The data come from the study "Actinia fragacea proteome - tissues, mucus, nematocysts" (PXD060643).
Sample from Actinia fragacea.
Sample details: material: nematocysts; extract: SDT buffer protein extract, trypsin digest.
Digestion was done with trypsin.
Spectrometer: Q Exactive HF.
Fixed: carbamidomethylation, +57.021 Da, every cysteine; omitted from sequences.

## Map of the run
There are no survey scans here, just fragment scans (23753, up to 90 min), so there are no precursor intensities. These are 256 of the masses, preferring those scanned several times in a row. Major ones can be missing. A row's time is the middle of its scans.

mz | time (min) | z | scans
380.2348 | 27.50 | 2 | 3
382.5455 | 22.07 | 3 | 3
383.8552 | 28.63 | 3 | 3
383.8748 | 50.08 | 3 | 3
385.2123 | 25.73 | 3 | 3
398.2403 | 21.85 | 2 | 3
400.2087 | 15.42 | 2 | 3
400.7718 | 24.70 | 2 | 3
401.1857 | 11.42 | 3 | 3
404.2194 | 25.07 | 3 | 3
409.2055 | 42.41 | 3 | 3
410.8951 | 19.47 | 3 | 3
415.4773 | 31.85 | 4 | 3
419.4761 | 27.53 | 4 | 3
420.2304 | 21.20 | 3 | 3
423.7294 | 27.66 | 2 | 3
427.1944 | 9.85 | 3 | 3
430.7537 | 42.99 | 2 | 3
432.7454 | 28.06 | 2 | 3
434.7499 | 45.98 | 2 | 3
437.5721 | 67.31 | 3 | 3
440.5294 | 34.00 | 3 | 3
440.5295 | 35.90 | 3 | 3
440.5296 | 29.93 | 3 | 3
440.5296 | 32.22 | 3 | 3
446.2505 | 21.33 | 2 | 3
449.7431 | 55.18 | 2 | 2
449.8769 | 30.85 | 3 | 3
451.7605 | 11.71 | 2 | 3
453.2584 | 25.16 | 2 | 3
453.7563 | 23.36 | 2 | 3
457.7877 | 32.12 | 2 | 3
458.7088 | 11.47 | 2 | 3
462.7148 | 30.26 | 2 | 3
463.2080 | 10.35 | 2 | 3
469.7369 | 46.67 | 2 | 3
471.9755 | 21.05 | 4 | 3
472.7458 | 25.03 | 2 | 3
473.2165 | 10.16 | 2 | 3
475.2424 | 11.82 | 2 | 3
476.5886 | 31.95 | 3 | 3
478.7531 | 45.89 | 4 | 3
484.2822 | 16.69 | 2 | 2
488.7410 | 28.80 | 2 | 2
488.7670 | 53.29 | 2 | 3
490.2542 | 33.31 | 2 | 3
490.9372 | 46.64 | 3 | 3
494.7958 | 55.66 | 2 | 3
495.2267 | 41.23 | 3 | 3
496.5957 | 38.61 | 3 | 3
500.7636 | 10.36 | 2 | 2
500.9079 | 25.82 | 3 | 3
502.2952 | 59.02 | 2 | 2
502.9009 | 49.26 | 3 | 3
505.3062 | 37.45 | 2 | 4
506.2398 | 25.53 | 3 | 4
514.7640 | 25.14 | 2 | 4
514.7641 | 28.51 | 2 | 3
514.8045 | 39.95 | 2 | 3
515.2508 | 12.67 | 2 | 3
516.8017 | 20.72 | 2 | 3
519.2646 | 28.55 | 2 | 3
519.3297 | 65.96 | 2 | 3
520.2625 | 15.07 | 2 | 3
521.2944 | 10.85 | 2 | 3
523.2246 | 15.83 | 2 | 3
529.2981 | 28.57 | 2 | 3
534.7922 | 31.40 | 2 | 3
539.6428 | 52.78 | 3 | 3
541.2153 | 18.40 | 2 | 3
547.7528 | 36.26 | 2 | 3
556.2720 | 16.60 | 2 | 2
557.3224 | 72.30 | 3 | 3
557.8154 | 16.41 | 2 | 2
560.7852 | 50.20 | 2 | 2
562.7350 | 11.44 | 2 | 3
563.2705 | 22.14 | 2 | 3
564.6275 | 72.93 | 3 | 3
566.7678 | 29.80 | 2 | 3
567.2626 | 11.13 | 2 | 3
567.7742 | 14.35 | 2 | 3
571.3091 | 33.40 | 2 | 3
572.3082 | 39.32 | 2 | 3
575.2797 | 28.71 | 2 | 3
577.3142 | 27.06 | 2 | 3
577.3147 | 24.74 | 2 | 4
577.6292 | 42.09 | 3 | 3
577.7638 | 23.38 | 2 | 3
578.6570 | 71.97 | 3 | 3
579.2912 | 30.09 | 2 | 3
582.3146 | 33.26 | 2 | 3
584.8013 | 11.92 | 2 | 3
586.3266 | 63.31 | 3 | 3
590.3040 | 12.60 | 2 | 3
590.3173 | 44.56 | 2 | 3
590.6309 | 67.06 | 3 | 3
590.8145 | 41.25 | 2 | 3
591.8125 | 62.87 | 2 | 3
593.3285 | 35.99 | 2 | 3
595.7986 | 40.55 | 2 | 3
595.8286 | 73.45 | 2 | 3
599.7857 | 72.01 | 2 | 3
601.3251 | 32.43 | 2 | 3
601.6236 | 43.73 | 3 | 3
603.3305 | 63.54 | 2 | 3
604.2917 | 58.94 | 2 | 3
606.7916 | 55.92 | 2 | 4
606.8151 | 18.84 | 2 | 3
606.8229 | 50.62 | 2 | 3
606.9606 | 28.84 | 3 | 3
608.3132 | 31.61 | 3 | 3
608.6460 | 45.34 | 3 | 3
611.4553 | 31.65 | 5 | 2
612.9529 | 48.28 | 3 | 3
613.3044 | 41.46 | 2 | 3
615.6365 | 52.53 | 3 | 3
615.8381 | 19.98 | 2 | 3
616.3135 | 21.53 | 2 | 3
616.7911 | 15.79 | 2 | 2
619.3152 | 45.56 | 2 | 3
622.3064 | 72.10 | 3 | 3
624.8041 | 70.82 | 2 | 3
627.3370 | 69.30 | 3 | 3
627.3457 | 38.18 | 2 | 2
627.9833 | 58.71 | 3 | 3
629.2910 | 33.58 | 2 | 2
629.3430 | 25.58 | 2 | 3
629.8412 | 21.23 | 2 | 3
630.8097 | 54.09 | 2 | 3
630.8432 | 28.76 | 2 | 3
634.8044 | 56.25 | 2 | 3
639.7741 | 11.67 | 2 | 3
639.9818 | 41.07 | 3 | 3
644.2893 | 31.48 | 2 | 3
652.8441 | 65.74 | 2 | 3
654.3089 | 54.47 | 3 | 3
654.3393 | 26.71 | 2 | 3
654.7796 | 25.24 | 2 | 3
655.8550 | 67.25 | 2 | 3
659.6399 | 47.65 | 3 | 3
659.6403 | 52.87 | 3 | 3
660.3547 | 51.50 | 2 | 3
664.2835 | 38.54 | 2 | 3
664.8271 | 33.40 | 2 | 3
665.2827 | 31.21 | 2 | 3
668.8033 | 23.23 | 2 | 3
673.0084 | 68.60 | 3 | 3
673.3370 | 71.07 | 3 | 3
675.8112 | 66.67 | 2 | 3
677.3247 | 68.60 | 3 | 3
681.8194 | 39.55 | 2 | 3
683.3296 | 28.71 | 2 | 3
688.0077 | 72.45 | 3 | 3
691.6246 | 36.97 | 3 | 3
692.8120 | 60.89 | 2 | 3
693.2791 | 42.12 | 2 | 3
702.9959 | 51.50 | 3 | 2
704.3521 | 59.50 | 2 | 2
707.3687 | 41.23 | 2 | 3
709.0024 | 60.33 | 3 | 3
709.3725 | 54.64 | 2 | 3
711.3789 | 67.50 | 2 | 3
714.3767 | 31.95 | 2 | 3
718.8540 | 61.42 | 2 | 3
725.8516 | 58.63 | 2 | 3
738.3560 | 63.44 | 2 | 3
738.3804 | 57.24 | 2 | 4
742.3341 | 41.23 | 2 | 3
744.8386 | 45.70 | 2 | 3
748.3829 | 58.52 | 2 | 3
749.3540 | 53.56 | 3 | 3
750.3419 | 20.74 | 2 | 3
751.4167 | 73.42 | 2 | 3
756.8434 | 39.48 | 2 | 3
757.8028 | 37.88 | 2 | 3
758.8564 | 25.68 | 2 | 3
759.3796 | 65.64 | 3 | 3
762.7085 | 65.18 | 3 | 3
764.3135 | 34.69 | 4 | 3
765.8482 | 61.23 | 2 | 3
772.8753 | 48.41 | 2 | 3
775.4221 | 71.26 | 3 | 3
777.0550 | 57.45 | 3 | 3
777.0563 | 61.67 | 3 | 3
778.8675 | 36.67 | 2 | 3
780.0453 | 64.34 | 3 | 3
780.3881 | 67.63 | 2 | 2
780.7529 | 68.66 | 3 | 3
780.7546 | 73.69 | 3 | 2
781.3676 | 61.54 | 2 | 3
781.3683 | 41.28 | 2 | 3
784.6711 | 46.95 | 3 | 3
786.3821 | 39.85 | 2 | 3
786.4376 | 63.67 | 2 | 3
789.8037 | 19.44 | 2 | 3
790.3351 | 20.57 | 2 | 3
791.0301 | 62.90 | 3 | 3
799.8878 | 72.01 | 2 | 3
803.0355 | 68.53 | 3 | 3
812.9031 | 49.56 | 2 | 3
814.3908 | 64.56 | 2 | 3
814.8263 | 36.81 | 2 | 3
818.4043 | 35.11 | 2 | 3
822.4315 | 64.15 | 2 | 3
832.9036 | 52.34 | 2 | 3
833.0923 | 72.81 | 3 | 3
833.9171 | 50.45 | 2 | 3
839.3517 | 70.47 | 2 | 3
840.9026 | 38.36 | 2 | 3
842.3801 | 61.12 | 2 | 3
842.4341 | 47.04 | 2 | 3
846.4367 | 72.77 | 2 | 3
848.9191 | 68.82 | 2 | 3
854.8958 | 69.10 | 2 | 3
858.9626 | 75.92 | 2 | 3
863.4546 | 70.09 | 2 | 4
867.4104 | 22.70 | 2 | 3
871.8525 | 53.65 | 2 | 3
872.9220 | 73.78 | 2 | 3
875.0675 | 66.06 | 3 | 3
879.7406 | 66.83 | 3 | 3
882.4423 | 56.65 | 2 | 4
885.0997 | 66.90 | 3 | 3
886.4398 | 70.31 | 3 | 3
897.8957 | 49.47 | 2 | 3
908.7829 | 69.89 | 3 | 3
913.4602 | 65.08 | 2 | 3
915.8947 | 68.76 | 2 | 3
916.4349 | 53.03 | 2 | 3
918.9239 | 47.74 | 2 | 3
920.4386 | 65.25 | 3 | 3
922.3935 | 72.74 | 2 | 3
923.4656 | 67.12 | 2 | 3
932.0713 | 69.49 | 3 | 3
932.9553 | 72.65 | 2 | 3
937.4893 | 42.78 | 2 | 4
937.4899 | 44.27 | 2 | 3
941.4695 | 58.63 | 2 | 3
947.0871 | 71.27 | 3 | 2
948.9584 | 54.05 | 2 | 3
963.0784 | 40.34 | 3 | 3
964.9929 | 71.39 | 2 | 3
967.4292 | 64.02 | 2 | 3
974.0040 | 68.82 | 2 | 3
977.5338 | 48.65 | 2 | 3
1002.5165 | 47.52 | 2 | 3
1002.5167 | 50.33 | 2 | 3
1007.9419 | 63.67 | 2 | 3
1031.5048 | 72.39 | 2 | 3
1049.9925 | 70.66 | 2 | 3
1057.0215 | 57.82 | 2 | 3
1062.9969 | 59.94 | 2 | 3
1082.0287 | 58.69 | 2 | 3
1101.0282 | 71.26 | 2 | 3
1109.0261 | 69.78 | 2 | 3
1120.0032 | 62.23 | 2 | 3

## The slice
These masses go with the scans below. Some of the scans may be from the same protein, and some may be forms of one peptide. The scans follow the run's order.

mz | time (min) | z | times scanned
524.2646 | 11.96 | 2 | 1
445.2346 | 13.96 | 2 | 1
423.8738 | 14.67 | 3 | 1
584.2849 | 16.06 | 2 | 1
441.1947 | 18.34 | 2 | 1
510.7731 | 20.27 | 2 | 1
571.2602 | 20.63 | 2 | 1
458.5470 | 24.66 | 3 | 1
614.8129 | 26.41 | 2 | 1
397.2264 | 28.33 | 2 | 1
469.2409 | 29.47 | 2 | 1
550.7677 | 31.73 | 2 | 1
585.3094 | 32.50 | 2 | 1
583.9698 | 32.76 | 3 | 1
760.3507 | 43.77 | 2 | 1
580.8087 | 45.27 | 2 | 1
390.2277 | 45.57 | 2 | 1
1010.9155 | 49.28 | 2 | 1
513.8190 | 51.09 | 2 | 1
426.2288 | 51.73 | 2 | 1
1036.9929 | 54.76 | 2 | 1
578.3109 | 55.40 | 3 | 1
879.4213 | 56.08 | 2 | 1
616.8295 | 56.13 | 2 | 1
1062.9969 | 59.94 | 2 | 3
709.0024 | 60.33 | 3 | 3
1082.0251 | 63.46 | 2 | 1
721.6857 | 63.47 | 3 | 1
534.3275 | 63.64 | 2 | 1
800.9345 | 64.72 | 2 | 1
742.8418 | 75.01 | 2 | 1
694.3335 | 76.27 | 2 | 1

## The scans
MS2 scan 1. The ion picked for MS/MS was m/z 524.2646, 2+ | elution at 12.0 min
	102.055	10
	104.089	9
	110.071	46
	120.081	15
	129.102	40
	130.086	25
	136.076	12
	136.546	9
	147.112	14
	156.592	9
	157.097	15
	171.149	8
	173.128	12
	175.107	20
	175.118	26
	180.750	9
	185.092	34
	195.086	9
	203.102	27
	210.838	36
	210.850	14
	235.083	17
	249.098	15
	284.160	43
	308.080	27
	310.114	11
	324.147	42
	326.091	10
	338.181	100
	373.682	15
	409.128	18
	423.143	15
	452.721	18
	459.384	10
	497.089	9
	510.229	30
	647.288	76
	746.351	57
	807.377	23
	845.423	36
Fragment matches:
  175.118 y1 +R
  338.181 y2 +Y
  510.229 y4 +GD
  647.288 y5 +H
  324.147 y5(2+)
  746.351 y6 +V
  373.682 y6(2+)
  845.423 y7 +V
  203.102 b2 +TT
  185.092 b2-H2O
  284.160 b3-H2O
  175.107 a2
  195.086 internal HG
  310.114 internal HGD
  110.071 imm H
  136.076 imm Y
Suggested sequence: TTVVHGDYR (near certain, 99%)

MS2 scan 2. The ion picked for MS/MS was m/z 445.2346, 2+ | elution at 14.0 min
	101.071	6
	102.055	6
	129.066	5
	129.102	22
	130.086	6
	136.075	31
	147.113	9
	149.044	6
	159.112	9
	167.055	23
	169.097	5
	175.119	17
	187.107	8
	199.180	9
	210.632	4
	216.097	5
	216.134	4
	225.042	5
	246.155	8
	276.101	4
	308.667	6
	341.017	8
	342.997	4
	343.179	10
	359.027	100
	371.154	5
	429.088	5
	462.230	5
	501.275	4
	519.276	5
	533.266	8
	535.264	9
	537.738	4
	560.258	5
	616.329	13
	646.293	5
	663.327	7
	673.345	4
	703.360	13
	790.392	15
Fragment matches:
  147.113 y1 +K
  519.276 y5
  616.329 y6 +P
  308.667 y6(2+)
  703.360 y7 +S
  790.392 y8 +S
  187.107 b2 +VS
  129.102 y1-H2O
  130.086 y1-NH3
  343.179 y7-H2O(2+)
  169.097 b2-H2O
  159.112 a2
  371.154 internal PSDA
Suggested sequence: VSSPSDAVK (near certain, 99%)

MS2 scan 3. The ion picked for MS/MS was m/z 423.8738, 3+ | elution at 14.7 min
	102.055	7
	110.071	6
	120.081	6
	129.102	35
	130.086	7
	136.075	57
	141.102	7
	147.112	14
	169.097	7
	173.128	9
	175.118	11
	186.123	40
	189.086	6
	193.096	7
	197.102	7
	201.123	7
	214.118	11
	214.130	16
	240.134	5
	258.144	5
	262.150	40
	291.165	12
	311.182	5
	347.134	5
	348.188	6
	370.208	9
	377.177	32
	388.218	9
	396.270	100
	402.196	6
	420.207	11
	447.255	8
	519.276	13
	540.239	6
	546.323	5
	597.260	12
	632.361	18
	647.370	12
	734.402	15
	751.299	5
Fragment matches:
  175.118 y1 +R
  262.150 y2 +S
  377.177 y3 +D
  540.239 y4 +Y
  597.260 y5 +G
  388.218 b4
  751.299 y7-H2O
  370.208 b4-H2O
  136.075 imm Y
Suggested sequence: KTGTLGDGYDSR (near certain, 99%)

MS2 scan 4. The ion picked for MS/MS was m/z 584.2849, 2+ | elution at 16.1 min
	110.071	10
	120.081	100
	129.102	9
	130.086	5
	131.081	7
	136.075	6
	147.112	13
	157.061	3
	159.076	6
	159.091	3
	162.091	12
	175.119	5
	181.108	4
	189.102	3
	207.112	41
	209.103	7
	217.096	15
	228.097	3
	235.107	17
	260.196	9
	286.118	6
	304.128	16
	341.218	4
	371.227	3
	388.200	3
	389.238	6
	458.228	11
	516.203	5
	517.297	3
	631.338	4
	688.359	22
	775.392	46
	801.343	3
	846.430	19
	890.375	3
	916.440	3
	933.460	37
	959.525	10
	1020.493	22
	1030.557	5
Fragment matches:
  147.112 y1 +K
  260.196 y2 +I
  389.238 y3 +E
  517.297 y4 +Q
  631.338 y5 +N
  688.359 y6 +G
  775.392 y7 +S
  388.200 y7(2+)
  846.430 y8 +A
  933.460 y9 +S
  1020.493 y10 +S
  235.107 b2 +FS
  129.102 y1-H2O
  130.086 y1-NH3
  371.227 y3-H2O
  916.440 y9-NH3
  458.228 y9-H2O(2+)
  217.096 b2-H2O
  304.128 b3-H2O
  207.112 a2
  131.081 internal SA-CO
  159.076 internal SA
  120.081 imm F
Suggested sequence: FSSASGNQEIK (near certain, 99%)

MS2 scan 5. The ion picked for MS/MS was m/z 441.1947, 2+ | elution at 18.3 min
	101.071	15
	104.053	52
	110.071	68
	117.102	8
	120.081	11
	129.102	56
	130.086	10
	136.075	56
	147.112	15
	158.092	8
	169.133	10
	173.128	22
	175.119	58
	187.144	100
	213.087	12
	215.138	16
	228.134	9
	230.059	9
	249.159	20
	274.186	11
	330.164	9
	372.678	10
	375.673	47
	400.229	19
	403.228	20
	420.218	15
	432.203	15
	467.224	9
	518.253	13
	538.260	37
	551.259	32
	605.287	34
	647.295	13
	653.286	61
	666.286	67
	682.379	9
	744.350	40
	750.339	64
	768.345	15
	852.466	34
Fragment matches:
  175.119 y1 +R
  467.224 y3 +YE
  538.260 y4 +A
  653.286 y5 +D
  750.339 y6 +P
  375.673 y6(2+)
  158.092 y1-NH3
  104.053 imm M
  136.075 imm Y
Suggested sequence: MPDAYER (near certain, 99%)

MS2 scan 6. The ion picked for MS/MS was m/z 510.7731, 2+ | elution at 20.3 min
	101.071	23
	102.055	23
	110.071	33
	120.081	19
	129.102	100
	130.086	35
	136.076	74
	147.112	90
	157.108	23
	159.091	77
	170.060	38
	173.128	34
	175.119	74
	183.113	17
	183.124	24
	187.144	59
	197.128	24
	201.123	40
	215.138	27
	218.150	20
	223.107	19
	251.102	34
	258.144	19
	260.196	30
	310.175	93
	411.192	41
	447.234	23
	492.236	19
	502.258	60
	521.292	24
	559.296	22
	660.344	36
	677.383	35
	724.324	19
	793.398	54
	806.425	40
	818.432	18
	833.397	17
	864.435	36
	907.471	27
Fragment matches:
  175.119 y1 +R
  793.398 y6
  864.435 y7 +A
  559.296 b5
  660.344 b6 +T
  157.108 y1-H2O
  502.258 precursor-NH3(2+)
  136.076 imm Y
  159.091 imm W
Suggested sequence: RAPAYTWR (near certain, 99%)

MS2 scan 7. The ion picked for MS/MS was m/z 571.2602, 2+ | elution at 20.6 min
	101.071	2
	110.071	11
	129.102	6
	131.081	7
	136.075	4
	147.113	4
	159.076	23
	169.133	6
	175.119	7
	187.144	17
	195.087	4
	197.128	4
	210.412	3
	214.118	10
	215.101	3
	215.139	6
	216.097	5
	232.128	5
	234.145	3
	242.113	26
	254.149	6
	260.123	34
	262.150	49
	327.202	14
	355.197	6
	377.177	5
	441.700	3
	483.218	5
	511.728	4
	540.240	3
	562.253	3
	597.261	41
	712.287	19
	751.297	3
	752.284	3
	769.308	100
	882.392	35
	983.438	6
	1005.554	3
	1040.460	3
Against scan 3, the neutral mass is about 128.09 Da lighter. Recurring here: scan 3's y1, y2, y3, y4 and y5. Moved by the same mass: that scan's b4 to 260.123 (b3 here).
Fragment matches:
  175.119 y1 +R
  262.150 y2 +S
  377.177 y3 +D
  540.240 y4 +Y
  597.261 y5 +G
  712.287 y6 +D
  769.308 y7 +G
  882.392 y8 +L
  441.700 y8(2+)
  983.438 y9 +T
  1040.460 y10 +G
  159.076 b2 +TG
  260.123 b3 +T
  751.297 y7-H2O
  752.284 y7-NH3
  483.218 y9-H2O(2+)
  511.728 y10-H2O(2+)
  242.113 b3-H2O
  355.197 b4-H2O
  131.081 a2
  232.128 a3
  562.253 precursor-H2O(2+)
  187.144 internal TL-CO
  197.128 internal TL-H2O
  215.139 internal TL
  136.075 imm Y
Suggested sequence: TGTLGDGYDSR (near certain, 99%)

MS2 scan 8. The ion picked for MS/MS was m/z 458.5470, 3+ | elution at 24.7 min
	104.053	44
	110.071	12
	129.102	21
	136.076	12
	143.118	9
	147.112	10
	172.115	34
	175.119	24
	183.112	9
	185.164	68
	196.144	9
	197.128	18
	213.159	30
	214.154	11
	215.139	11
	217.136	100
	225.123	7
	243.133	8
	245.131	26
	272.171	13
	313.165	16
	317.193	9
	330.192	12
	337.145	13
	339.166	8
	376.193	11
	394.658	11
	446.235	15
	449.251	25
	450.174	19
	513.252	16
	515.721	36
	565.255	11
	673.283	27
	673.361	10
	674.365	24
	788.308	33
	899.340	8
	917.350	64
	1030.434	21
Fragment matches:
  175.119 y1 +R
  376.193 y3 +NS
  513.252 y4 +H
  673.283 y5 +C
  337.145 y5(2+)
  788.308 y6 +D
  394.658 y6(2+)
  917.350 y7 +E
  1030.434 y8 +I
  515.721 y8(2+)
  565.255 y9(2+) +V
  245.131 b2 +ML
  899.340 y7-H2O
  450.174 y7-H2O(2+)
  217.136 a2
  185.164 internal LV-CO
  213.159 internal LV
  215.139 internal IE-CO
  225.123 internal IE-H2O
  243.133 internal IE
  104.053 imm M
  110.071 imm H
Suggested sequence: MLVIEDCHNSR (near certain, 99%)

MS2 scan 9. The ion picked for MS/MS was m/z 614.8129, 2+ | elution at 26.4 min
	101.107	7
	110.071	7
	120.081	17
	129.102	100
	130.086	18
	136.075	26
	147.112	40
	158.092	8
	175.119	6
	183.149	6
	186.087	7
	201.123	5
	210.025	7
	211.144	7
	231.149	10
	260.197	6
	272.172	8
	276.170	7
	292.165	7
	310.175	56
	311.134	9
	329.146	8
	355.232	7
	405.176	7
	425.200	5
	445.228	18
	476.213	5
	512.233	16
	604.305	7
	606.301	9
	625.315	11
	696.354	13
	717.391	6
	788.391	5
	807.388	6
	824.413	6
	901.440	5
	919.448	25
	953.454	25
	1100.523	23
Fragment matches:
  147.112 y1 +K
  310.175 y2 +Y
  425.200 y3 +D
  512.233 y4 +S
  625.315 y5 +L
  696.354 y6 +A
  824.413 y7 +Q
  953.454 y8 +E
  1100.523 y9 +F
  276.170 b2 +KF
  604.305 b5 +EQA
  717.391 b6 +L
  919.448 b8 +SD
  129.102 y1-H2O
  130.086 y1-NH3
  292.165 y2-H2O
  807.388 y7-NH3
  901.440 b8-H2O
  101.107 a1
  606.301 precursor-NH3(2+)
  201.123 internal LS
  311.134 internal EQA-H2O
  329.146 internal EQA
  405.176 internal FEQ
  476.213 internal FEQA
  120.081 imm F
  136.075 imm Y
Suggested sequence: KFEQALSDYK (near certain, 99%)

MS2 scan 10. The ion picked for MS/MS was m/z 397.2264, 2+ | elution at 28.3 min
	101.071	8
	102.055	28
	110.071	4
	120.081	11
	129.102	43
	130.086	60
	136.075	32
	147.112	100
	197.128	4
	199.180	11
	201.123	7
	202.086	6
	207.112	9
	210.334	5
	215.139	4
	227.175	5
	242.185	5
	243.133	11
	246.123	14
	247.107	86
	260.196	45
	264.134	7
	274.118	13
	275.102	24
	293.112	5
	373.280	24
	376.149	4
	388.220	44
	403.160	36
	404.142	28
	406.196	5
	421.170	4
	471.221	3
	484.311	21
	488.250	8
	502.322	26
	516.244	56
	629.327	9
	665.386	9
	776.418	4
Fragment matches:
  147.112 y1 +K
  260.196 y2 +L
  373.280 y3 +L
  502.322 y4 +E
  665.386 y5 +Y
  421.170 b4
  129.102 y1-H2O
  130.086 y1-NH3
  242.185 y2-H2O
  484.311 y4-H2O
  274.118 b3-H2O
  403.160 b4-H2O
  516.244 b5-H2O
  629.327 b6-H2O
  101.071 a2
  264.134 a3
  388.220 precursor-H2O(2+)
  199.180 internal LL-CO
  215.139 internal EL-CO
  227.175 internal LL
  243.133 internal EL
  275.102 internal YE-H2O
  293.112 internal YE
  406.196 internal YEL
  102.055 imm E
  136.075 imm Y
Suggested sequence: AGYELLK (near certain, 99%)

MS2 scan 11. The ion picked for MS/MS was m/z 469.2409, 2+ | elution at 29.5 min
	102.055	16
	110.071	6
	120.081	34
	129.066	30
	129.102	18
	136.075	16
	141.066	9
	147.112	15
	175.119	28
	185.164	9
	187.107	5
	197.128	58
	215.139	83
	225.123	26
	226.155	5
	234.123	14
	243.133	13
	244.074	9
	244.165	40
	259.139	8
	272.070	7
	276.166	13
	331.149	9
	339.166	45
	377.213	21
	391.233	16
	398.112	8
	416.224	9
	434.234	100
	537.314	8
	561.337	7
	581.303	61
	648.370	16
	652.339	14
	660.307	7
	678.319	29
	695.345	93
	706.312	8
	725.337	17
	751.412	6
Fragment matches:
  175.119 y1 +R
  276.166 y2 +T
  377.213 y3 +T
  434.234 y4 +G
  581.303 y5 +F
  695.345 y6 +N
  243.133 b2 +EL
  259.139 y2-NH3
  416.224 y4-H2O
  678.319 y6-NH3
  225.123 b2-H2O
  339.166 b3-H2O
  102.055 a1
  215.139 a2
  120.081 imm F
Suggested sequence: ELNFGTTR (near certain, 99%)

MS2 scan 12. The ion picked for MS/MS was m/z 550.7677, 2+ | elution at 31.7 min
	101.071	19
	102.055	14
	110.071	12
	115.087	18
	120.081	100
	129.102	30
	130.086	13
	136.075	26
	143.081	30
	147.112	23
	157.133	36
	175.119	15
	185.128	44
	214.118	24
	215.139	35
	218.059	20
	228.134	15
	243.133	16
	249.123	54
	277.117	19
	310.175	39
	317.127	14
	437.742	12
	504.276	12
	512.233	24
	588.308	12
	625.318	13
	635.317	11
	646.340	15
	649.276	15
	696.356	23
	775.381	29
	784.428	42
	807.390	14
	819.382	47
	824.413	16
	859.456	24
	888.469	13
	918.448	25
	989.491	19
Relative to scan 9, the neutral mass is about 128.09 Da lighter. The peaks in common include that scan's y1, y2, y4, y5, y6 and y7.
Fragment matches:
  147.112 y1 +K
  310.175 y2 +Y
  512.233 y4 +SD
  625.318 y5 +L
  696.356 y6 +A
  824.413 y7 +Q
  277.117 b2 +FE
  129.102 y1-H2O
  130.086 y1-NH3
  807.390 y7-NH3
  249.123 a2
  101.071 imm Q
  102.055 imm E
  120.081 imm F
  136.075 imm Y
Suggested sequence: FEQALSDYK (near certain, 99%)

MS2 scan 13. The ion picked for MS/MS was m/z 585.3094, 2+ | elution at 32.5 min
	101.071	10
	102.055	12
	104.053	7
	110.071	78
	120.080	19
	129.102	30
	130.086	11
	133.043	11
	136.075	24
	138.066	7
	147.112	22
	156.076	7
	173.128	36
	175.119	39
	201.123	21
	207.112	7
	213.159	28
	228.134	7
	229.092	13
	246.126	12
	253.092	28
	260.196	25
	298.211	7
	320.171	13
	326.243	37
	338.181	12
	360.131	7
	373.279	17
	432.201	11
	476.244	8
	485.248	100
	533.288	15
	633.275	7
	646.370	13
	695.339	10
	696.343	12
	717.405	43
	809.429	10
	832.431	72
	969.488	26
Fragment matches:
  175.119 y1 +R
  533.288 y4 +CVV
  646.370 y5 +L
  717.405 y6 +A
  832.431 y7 +D
  969.488 y8 +H
  485.248 y8(2+)
  201.123 b2 +SI
  338.181 b3 +H
  476.244 y8-H2O(2+)
  320.171 b3-H2O
  173.128 a2
  253.092 internal HD
  110.071 imm H
  133.043 imm C(cam)
Suggested sequence: SIHDALCVVR (near certain, 99%)

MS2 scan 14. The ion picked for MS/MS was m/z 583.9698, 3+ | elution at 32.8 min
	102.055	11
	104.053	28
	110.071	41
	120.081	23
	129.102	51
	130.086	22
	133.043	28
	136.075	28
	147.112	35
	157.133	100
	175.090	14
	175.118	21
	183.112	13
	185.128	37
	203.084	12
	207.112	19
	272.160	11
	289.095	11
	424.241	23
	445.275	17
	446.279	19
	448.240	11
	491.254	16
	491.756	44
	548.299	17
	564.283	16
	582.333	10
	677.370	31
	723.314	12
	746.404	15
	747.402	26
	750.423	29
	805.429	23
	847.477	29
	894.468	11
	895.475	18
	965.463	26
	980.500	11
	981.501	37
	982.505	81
Fragment matches:
  147.112 y1 +K
  582.333 y5
  750.423 y7 +PA
  847.477 y8 +P
  424.241 y8(2+)
  129.102 y1-H2O
  130.086 y1-NH3
  102.055 imm E
  104.053 imm M
  110.071 imm H
Suggested sequence: QVEQSIMSPPAQGIHK (very likely, 90%)
Probably mixed in: MACQLNQFR (2+), giving y1 175.118, b2 203.084, y4 564.283, y5 677.370, y6 805.429, y7 965.463

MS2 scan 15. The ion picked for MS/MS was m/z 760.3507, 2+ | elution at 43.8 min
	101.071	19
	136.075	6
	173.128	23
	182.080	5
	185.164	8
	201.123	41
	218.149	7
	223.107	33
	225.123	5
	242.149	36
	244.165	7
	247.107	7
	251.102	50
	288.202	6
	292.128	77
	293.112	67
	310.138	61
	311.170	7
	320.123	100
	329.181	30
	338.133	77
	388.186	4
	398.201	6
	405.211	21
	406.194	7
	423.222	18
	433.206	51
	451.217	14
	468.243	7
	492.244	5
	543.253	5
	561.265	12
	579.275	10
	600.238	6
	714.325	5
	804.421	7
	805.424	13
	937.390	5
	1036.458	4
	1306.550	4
Fragment matches: nothing assigned
Suggested sequence: unidentified

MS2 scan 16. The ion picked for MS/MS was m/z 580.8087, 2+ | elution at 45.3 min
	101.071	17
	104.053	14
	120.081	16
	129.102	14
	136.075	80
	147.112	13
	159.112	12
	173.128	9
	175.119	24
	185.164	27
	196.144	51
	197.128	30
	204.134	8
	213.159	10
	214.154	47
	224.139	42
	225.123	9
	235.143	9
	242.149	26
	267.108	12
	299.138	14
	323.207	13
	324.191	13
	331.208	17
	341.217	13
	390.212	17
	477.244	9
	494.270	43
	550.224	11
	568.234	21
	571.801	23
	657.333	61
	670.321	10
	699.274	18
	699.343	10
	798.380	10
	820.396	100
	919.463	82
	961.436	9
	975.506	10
Fragment matches:
  175.119 y1 +R
  331.208 y3 +GV
  494.270 y4 +Y
  657.333 y5 +Y
  820.396 y6 +Y
  919.463 y7 +V
  242.149 b2 +QL
  341.217 b3 +V
  477.244 y4-NH3
  224.139 b2-H2O
  225.123 b2-NH3
  323.207 b3-H2O
  324.191 b3-NH3
  101.071 a1
  214.154 a2
  571.801 precursor-H2O(2+)
  185.164 internal LV-CO
  213.159 internal LV
  136.075 imm Y
Suggested sequence: QLVYYYGVR (near certain, 99%)

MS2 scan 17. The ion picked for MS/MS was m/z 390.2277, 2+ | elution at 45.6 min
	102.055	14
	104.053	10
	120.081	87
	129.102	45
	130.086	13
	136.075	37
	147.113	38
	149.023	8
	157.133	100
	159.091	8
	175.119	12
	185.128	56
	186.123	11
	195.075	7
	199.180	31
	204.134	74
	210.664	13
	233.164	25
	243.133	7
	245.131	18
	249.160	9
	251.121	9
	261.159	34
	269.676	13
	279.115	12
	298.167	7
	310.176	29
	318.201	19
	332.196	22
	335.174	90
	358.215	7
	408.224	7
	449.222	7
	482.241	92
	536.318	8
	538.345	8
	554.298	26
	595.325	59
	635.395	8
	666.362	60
Fragment matches:
  147.113 y1 +K
  204.134 y2 +G
  335.174 y3 +M
  482.241 y4 +F
  595.325 y5 +I
  298.167 y5(2+)
  666.362 y6 +A
  185.128 b2 +LA
  129.102 y1-H2O
  130.086 y1-NH3
  186.123 y2-H2O
  157.133 a2
  233.164 internal IF-CO
  251.121 internal FM-CO
  261.159 internal IF
  279.115 internal FM
  332.196 internal AIF
  449.222 internal IFMG
  104.053 imm M
  120.081 imm F
Suggested sequence: LAIFMGK (near certain, 99%)

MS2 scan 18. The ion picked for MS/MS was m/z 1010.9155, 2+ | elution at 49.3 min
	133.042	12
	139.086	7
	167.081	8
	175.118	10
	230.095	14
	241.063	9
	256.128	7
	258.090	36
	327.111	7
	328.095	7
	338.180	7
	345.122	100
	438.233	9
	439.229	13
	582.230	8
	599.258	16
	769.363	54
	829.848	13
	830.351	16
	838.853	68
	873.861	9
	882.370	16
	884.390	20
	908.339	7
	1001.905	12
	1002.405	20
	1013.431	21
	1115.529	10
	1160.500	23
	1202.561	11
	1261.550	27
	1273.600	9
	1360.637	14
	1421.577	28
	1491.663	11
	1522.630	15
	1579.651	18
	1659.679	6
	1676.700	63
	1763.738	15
Fragment matches: nothing assigned
Suggested sequence: unknown

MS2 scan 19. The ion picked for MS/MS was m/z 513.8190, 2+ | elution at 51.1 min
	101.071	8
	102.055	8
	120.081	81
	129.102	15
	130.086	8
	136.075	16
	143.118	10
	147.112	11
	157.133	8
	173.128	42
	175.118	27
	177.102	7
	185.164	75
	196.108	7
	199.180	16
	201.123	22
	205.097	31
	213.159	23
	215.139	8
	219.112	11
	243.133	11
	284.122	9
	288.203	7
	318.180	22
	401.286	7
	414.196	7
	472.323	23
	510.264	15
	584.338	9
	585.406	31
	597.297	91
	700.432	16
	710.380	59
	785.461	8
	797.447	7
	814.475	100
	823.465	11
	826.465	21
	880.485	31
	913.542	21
Fragment matches:
  175.118 y1 +R
  288.203 y2 +L
  401.286 y3 +L
  472.323 y4 +A
  585.406 y5 +I
  700.432 y6 +D
  814.475 y7 +N
  913.542 y8 +V
  213.159 b2 +IV
  797.447 y7-NH3
  185.164 a2
  414.196 internal NDIA
Suggested sequence: IVNDIALLR (near certain, 99%)

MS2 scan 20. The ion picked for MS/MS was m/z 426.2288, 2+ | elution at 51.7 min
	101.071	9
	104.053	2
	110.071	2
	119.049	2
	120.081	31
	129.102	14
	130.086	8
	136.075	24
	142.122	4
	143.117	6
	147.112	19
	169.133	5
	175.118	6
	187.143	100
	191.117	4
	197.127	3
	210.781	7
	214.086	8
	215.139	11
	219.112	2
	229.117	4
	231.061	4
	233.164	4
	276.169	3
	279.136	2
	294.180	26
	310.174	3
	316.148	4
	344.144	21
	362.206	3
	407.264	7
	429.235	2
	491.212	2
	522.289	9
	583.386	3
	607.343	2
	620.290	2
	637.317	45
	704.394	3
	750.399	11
Fragment matches:
  147.112 y1 +K
  294.180 y2 +F
  407.264 y3 +L
  522.289 y4 +D
  637.317 y5 +D
  750.399 y6 +L
  215.139 b2 +TL
  129.102 y1-H2O
  130.086 y1-NH3
  276.169 y2-H2O
  620.290 y5-NH3
  197.127 b2-H2O
  187.143 a2
  229.117 internal LD
  231.061 internal DD
  344.144 internal LDD
  491.212 internal DDLF
  120.081 imm F
Suggested sequence: TLDDLFK (near certain, 99%)

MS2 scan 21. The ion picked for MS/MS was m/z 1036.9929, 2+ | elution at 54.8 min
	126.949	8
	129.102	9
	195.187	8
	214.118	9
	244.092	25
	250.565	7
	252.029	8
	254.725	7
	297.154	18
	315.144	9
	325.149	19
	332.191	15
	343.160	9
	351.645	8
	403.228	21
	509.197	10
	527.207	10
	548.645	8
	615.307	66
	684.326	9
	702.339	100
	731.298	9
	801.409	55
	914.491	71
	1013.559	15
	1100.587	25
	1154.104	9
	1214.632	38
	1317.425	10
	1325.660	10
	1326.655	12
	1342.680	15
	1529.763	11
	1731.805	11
Fragment matches:
  332.191 y4
  403.228 y5 +A
  615.307 y7 +PD
  702.339 y8 +S
  801.409 y9 +V
  914.491 y10 +I
  1013.559 y11 +V
  1100.587 y12 +S
  1214.632 y13 +N
  1342.680 y14 +Q
  244.092 b2 +EN
  343.160 b3 +V
  731.298 b6 +SDW
  129.102 y1-H2O
  684.326 y8-H2O
  1325.660 y14-NH3
  325.149 b3-H2O
  527.207 b5-H2O
  214.118 internal NV
  315.144 internal WQ
  1326.655 y14-NH3+i
Suggested sequence: ENVSDWQNSVIVSPDAGGAK (very likely, 90%)

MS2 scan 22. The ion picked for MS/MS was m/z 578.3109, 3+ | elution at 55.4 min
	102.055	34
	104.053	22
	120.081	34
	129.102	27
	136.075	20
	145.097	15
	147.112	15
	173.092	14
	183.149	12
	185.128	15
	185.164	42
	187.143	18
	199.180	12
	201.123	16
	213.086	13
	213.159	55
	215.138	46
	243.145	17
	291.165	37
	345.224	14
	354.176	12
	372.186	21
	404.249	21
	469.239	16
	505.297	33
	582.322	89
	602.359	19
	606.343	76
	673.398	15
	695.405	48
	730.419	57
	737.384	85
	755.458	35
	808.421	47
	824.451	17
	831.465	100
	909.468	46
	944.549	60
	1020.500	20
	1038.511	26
Fragment matches:
  147.112 y1 +K
  291.165 y3 +GS
  404.249 y4 +L
  505.297 y5 +T
  606.343 y6 +T
  737.384 y7 +M
  808.421 y8 +A
  909.468 y9 +T
  1038.511 y10 +E
  243.145 b2 +NK
  372.186 b3 +E
  469.239 b4 +P
  582.322 b5 +L
  695.405 b6 +I
  824.451 b7 +E
  129.102 y1-H2O
  1020.500 y10-H2O
  354.176 b3-H2O
  145.097 internal TA-CO
  173.092 internal TA
  187.143 internal TL-CO
  215.138 internal TL
  102.055 imm E
  104.053 imm M
Suggested sequence: NKEPLIETAMTTLGSK (near certain, 99%)

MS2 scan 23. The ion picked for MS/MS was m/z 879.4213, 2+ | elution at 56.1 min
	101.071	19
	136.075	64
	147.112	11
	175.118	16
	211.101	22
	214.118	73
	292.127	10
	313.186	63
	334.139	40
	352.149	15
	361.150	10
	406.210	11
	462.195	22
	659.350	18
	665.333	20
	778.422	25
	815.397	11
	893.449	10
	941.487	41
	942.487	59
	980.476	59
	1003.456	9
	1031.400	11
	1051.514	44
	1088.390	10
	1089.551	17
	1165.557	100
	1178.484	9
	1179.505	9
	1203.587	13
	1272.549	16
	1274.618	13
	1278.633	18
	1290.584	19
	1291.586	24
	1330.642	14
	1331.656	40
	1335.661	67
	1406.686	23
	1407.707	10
Fragment matches:
  175.118 y1 +R
  665.333 y6
  778.422 y7 +I
  893.449 y8 +D
  980.476 y9 +S
  1051.514 y10 +A
  1165.557 y11 +N
  1278.633 y12 +I
  1335.661 y13 +G
  1406.686 y14 +A
  352.149 b3 +TSY
  334.139 b3-H2O
  462.195 b5-H2O
  292.127 internal YAG
  136.075 imm Y
Suggested sequence: TSYAGINASDINFTAGR (very likely, 90%)

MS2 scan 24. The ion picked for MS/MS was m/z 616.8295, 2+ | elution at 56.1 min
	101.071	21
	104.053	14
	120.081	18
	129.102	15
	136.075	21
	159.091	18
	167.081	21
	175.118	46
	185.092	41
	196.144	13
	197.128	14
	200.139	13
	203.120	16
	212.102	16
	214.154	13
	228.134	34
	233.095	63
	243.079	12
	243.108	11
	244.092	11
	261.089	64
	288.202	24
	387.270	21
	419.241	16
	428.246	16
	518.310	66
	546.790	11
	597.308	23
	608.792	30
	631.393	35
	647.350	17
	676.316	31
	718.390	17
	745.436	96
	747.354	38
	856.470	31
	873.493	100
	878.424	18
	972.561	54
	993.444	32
Fragment matches:
  175.118 y1 +R
  288.202 y2 +L
  387.270 y3 +V
  518.310 y4 +M
  631.393 y5 +I
  745.436 y6 +N
  873.493 y7 +Q
  972.561 y8 +V
  261.089 b2 +EM
  856.470 y7-NH3
  243.079 b2-H2O
  233.095 a2
  200.139 internal VQ-CO
  228.134 internal VQ
  243.108 internal QN
  101.071 imm Q
  104.053 imm M
Suggested sequence: EMVQNIMVLR (near certain, 99%)
Probably mixed in: QLDCALDLMR (2+), giving y3 419.241, y5 647.350, y6 718.390, y7 878.424, y8 993.444

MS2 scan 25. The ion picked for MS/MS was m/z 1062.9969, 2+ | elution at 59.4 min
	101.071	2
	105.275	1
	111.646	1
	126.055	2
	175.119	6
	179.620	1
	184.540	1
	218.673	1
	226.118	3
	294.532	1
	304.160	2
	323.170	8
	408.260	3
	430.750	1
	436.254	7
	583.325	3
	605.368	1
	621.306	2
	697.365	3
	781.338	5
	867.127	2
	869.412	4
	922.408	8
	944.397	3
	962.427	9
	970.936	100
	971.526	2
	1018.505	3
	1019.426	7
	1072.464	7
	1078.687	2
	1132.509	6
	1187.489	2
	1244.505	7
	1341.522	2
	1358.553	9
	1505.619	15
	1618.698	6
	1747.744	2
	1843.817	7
Fragment matches:
  175.119 y1 +R
  621.306 y5
  781.338 y6 +C
  944.397 y7 +Y
  1072.464 y8 +Q
  1187.489 y9 +D
  1244.505 y10 +G
  1358.553 y11 +N
  1505.619 y12 +F
  1618.698 y13 +I
  1843.817 y15 +PQ
  922.408 y15(2+)
  970.936 y16(2+) +P
  1341.522 y11-NH3
  962.427 y16-NH3(2+)
  226.118 internal PQ
  323.170 internal PPQ
  436.254 internal LPPQ
  583.325 internal PPQIF
  697.365 internal PPQIFN
  101.071 imm Q
Suggested sequence: ALPPQIFNGDQYCGNFQR (near certain, 99%)

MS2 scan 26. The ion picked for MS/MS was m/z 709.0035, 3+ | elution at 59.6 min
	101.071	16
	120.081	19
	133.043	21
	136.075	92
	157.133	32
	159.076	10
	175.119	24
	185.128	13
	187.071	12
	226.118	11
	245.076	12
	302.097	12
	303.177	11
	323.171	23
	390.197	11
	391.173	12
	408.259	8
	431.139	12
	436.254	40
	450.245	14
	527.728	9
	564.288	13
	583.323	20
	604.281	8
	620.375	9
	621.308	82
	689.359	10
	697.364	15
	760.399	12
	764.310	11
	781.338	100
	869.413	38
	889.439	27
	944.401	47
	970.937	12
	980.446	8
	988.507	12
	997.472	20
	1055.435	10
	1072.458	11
Same neutral mass as scan 25, at another charge and at about the same time. The peaks in common include scan 25's y1, y5, y6, y7, y8 and y16(2+).
Fragment matches:
  175.119 y1 +R
  303.177 y2 +Q
  450.245 y3 +F
  564.288 y4 +N
  621.308 y5 +G
  781.338 y6 +C
  391.173 y6(2+)
  944.401 y7 +Y
  1072.458 y8 +Q
  970.937 y16(2+)
  185.128 b2 +AL
  620.375 b6
  604.281 y5-NH3
  764.310 y6-NH3
  1055.435 y8-NH3
  157.133 a2
  226.118 internal PQ
  323.171 internal PPQ
  436.254 internal LPPQ
  583.323 internal PPQIF
  697.364 internal PPQIFN
  101.071 imm Q
  120.081 imm F
  133.043 imm C(cam)
  136.075 imm Y
Suggested sequence: ALPPQIFNGDQYCGNFQR (near certain, 99%)
Probably mixed in: DADEVEAWINEK (2+), giving b2 187.071, b3 302.097, y3 390.197, b4 431.139, y5 689.359, y6 760.399, y7 889.439, y8 988.507

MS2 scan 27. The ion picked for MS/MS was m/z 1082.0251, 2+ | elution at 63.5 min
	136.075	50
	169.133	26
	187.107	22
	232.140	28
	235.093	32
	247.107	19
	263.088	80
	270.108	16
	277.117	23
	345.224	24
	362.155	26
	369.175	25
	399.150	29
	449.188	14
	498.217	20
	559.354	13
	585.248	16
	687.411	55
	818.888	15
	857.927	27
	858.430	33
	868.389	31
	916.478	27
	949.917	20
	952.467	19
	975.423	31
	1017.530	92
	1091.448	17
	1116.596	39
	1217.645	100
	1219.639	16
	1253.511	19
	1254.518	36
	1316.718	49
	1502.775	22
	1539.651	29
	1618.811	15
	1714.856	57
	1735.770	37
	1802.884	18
Fragment matches:
  232.140 y2 +GR
  345.224 y3 +L
  559.354 y5 +TI
  687.411 y7 +GA
  916.478 y9 +ND
  1017.530 y10 +T
  1116.596 y11 +V
  1217.645 y12 +T
  1316.718 y13 +V
  1502.775 y15 +GE
  1714.856 y17 +PD
  857.927 y17(2+)
  263.088 b2 +MM
  362.155 b3 +V
  449.188 b4 +S
  235.093 a2
  187.107 internal VS
  270.108 internal PDG
  399.150 internal PDGE
  498.217 internal PDGEV
  858.430 y17(2+)+i
Suggested sequence: MMVSPDGEVTVTNDGATILGR (near certain, 99%)

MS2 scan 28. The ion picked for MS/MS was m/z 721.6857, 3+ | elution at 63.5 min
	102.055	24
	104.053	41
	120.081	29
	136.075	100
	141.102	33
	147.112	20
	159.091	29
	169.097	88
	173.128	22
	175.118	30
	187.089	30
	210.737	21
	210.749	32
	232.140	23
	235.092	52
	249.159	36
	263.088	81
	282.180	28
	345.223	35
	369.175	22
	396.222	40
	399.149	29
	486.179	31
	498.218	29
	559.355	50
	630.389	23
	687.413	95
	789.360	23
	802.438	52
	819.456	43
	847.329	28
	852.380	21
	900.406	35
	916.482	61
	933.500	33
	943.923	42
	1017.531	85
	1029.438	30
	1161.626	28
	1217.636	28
Same neutral mass as scan 27, in a different charge state and at about the same time. Shared peaks include scan 27's b2, y2, y3, y5, y7, y9, y10 and y12.
Fragment matches:
  175.118 y1 +R
  232.140 y2 +G
  345.223 y3 +L
  559.355 y5 +TI
  630.389 y6 +A
  687.413 y7 +G
  802.438 y8 +D
  916.482 y9 +N
  1017.531 y10 +T
  1217.636 y12 +TV
  263.088 b2 +MM
  847.329 b8
  1029.438 b10-H2O
  235.092 a2
  399.149 internal PDGE
  498.218 internal PDGEV
  102.055 imm E
  104.053 imm M
Suggested sequence: MMVSPDGEVTVTNDGATILGR (near certain, 99%)

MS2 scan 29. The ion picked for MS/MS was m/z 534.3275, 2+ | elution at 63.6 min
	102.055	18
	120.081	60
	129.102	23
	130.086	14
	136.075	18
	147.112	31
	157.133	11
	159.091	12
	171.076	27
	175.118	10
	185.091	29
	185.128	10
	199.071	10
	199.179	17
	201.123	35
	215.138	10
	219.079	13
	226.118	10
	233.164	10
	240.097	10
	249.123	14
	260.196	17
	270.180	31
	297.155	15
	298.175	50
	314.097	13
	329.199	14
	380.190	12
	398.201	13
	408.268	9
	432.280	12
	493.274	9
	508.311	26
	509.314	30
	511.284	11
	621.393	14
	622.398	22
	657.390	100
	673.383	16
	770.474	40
Fragment matches:
  147.112 y1 +K
  260.196 y2 +I
  432.280 y4 +AT
  657.390 y6 +PQ
  329.199 y6(2+)
  770.474 y7 +L
  185.091 b2 +(ac)-AA
  298.175 b3 +I
  508.311 b5 +LP
  129.102 y1-H2O
  130.086 y1-NH3
  270.180 a3
  157.133 internal AI-CO
  185.128 internal AI
  215.138 internal TI
  226.118 internal PQ
  297.155 internal PQA
  398.201 internal PQAT
  511.284 internal PQATI
Suggested sequence: (ac)-AAILPQATIK (near certain, 99%)

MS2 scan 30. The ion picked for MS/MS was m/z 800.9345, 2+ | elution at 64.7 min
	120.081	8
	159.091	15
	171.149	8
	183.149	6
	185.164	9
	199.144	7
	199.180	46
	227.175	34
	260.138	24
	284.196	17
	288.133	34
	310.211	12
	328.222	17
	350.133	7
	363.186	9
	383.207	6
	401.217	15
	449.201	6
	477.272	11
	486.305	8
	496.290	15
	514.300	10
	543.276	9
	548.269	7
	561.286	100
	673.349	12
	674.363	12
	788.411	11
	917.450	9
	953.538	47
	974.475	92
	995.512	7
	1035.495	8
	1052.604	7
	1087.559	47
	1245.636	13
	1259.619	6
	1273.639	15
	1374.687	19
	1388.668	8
Fragment matches:
  363.186 y3 +SEK
  561.286 y5 +PT
  674.363 y6 +I
  788.411 y7 +N
  917.450 y8 +E
  974.475 y9 +G
  1087.559 y10 +L
  1273.639 y11 +W
  1374.687 y12 +T
  227.175 b2 +LI
  328.222 b3 +T
  514.300 b4 +W
  543.276 y5-H2O
  310.211 b3-H2O
  496.290 b4-H2O
  199.180 a2
  486.305 a4
  260.138 internal TW-CO
  288.133 internal TW
  383.207 internal ITW-H2O
  401.217 internal ITW
  159.091 imm W
Suggested sequence: LITWLGENIPTSEK (near certain, 99%)

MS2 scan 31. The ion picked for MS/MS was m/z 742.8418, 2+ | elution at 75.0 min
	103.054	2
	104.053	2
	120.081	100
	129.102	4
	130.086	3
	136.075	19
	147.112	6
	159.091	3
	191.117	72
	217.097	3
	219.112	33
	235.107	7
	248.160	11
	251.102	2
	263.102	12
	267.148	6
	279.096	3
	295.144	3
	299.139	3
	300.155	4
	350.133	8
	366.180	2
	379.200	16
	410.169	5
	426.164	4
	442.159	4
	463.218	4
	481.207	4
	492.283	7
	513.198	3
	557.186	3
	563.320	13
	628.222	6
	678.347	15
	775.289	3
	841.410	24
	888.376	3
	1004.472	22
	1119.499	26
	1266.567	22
Fragment matches:
  147.112 y1 +K
  248.160 y2 +T
  379.200 y3 +M
  492.283 y4 +L
  563.320 y5 +A
  678.347 y6 +D
  841.410 y7 +Y
  1004.472 y8 +Y
  1119.499 y9 +D
  1266.567 y10 +F
  219.112 b2 +AF
  366.180 b3 +F
  481.207 b4 +D
  129.102 y1-H2O
  130.086 y1-NH3
  191.117 a2
  235.107 internal FD-CO
  251.102 internal DY-CO
  263.102 internal FD
  267.148 internal FF-CO
  279.096 internal DY
  295.144 internal FF
  300.155 internal DAL
  350.133 internal YDA
  410.169 internal FFD
  426.164 internal FDY
  442.159 internal DYY
  463.218 internal YDAL
  513.198 internal YYDA
  557.186 internal DYYD
  104.053 imm M
  120.081 imm F
  136.075 imm Y
Suggested sequence: AFFDYYDALMTK (near certain, 99%)

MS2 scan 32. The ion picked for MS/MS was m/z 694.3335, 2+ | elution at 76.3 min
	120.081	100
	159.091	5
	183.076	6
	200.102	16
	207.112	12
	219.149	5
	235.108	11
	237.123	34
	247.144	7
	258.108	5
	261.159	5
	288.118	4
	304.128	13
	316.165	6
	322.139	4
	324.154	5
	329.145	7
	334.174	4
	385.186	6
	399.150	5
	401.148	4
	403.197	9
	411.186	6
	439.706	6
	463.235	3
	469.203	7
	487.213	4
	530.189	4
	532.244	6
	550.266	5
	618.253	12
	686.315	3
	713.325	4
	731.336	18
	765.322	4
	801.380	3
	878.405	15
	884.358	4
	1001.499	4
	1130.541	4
Fragment matches:
  237.123 y2 +FA
  324.154 y3 +S
  411.186 y4 +S
  200.102 b2 +AQ
  329.145 b3 +E
  487.213 b5 +SA
  618.253 b6 +M
  731.336 b7 +I
  878.405 b8 +F
  183.076 b2-NH3
  399.150 b4-NH3
  469.203 b5-H2O
  713.325 b7-H2O
  207.112 internal SF-CO
  219.149 internal FV-CO
  235.108 internal SF
  247.144 internal FV
  258.108 internal QE
  261.159 internal IF
  288.118 internal ESA
  304.128 internal SSF-H2O
  316.165 internal AMI
  322.139 internal SSF
  334.174 internal FVS
  403.197 internal SAMI
  463.235 internal AMIF
  120.081 imm F
Suggested sequence: AQESAMIFVSSFA (near certain, 99%)

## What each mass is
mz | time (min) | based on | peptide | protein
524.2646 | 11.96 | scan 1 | TTVVHGDYR | Acyl-CoA dehydrogenase family member 10-like (A0A6P8HTJ2)
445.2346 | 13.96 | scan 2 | VSSPSDAVK | Acyl-CoA dehydrogenase family member 10-like (A0A6P8HTJ2)
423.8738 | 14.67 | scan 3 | KTGTLGDGYDSR | procollagen-proline 3-dioxygenase (A0A6P8J5V7)
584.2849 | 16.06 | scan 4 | FSSASGNQEIK | SH3 domain-binding glutamic acid-rich-like protein (A0A6P8INB4)
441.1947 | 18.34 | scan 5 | MPDAYER | Glucose-6-phosphate 1-dehydrogenase (A0A6P8HAY2)
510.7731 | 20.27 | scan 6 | RAPAYTWR | procollagen-proline 3-dioxygenase (A0A6P8J5V7)
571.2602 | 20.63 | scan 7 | TGTLGDGYDSR | procollagen-proline 3-dioxygenase (A0A6P8J5V7)
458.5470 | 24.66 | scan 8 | MLVIEDCHNSR | T-complex protein 1 subunit epsilon (A0A6P8I3I3)
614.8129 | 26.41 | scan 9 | KFEQALSDYK | procollagen-proline 3-dioxygenase (A0A6P8J5V7)
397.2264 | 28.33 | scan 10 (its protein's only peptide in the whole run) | AGYELLK | Mannan-binding lectin serine protease 1-like (A0A6P8HI13) (rests on one peptide)
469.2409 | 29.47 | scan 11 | ELNFGTTR | T-complex protein 1 subunit epsilon (A0A6P8I3I3)
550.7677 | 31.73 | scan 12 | FEQALSDYK | procollagen-proline 3-dioxygenase (A0A6P8J5V7)
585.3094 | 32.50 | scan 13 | SIHDALCVVR | T-complex protein 1 subunit epsilon (A0A6P8I3I3)
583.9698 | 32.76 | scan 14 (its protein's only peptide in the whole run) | QVEQSIMSPPAQGIHK | Polyadenylate-binding protein 2-B-like (A0A6P8I9Y2) (rests on one peptide)
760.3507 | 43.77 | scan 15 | unassigned | -
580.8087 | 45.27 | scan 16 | QLVYYYGVR | Aminopeptidase N-like (A0A6P8HWU7)
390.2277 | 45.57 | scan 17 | LAIFMGK | Acyl-CoA dehydrogenase family member 10-like (A0A6P8HTJ2)
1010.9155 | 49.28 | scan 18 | unassigned | -
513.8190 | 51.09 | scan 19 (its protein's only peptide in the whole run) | IVNDIALLR | Chymotrypsin-like protease CTRL-1 (A0A6P8J2T7) (rests on one peptide)
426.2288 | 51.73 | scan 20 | TLDDLFK | procollagen-proline 3-dioxygenase (A0A6P8J5V7)
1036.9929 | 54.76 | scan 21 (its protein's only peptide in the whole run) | ENVSDWQNSVIVSPDAGGAK | ribose-phosphate diphosphokinase (A0A6P8H4M1) (rests on one peptide)
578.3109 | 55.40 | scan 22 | NKEPLIETAMTTLGSK | T-complex protein 1 subunit epsilon (A0A6P8I3I3)
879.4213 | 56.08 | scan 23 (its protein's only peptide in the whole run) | TSYAGINASDINFTAGR | 15-oxoprostaglandin 13-reductase (A0A6P8IP09) (rests on one peptide)
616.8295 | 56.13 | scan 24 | EMVQNIMVLR | Glucose-6-phosphate 1-dehydrogenase (A0A6P8HAY2)
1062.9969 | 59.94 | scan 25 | ALPPQIFNGDQYCGNFQR | SH3 domain-binding glutamic acid-rich-like protein (A0A6P8INB4)
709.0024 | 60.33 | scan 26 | ALPPQIFNGDQYCGNFQR | SH3 domain-binding glutamic acid-rich-like protein (A0A6P8INB4)
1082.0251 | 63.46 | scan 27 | MMVSPDGEVTVTNDGATILGR | T-complex protein 1 subunit epsilon (A0A6P8I3I3)
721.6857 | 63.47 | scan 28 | MMVSPDGEVTVTNDGATILGR | T-complex protein 1 subunit epsilon (A0A6P8I3I3)
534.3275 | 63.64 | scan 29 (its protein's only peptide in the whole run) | (ac)-AAILPQATIK | Tripartite motif-containing protein 45-like isoform X1 (A0A6P8HNK5) (rests on one peptide)
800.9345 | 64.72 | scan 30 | LITWLGENIPTSEK | Acyl-CoA dehydrogenase family member 10-like (A0A6P8HTJ2)
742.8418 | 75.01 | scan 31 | AFFDYYDALMTK | Uncharacterized protein LOC116293739 (A0A6P8HWM3)
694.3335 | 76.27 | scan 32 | AQESAMIFVSSFA | Uncharacterized protein LOC116306827 (A0A6P8IZ73)

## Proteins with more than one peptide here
- Scans 1, 2, 17 and 30: 4 peptides of Acyl-CoA dehydrogenase family member 10-like (LOC116292790, A0A6P8HTJ2, Actinia tenebrosa). These scans cover residues 223-231, 436-458 and 808-814 of its 1032 residues.
- Scans 3, 6, 7, 9, 12 and 20: 6 peptides of procollagen-proline 3-dioxygenase (LOC116308765, A0A6P8J5V7, Actinia tenebrosa). These scans cover residues 57-66, 427-433, 475-486 and 602-609 of its 716 residues.
- Scans 4, 25 and 26: 2 peptides of SH3 domain-binding glutamic acid-rich-like protein (LOC116303176, A0A6P8INB4, Actinia tenebrosa). These scans cover residues 9-19 and 60-77 of its 94 residues.
- Scans 5 and 24: 2 peptides of Glucose-6-phosphate 1-dehydrogenase (LOC116289479, A0A6P8HAY2, Actinia tenebrosa). These scans cover residues 223-232 and 450-456 of its 533 residues.
- Scans 8, 11, 13, 22, 27 and 28: 5 peptides of T-complex protein 1 subunit epsilon (LOC116295640, A0A6P8I3I3, Actinia tenebrosa). These scans cover residues 66-86, 167-182, 367-374, 377-387 and 407-416 of its 546 residues.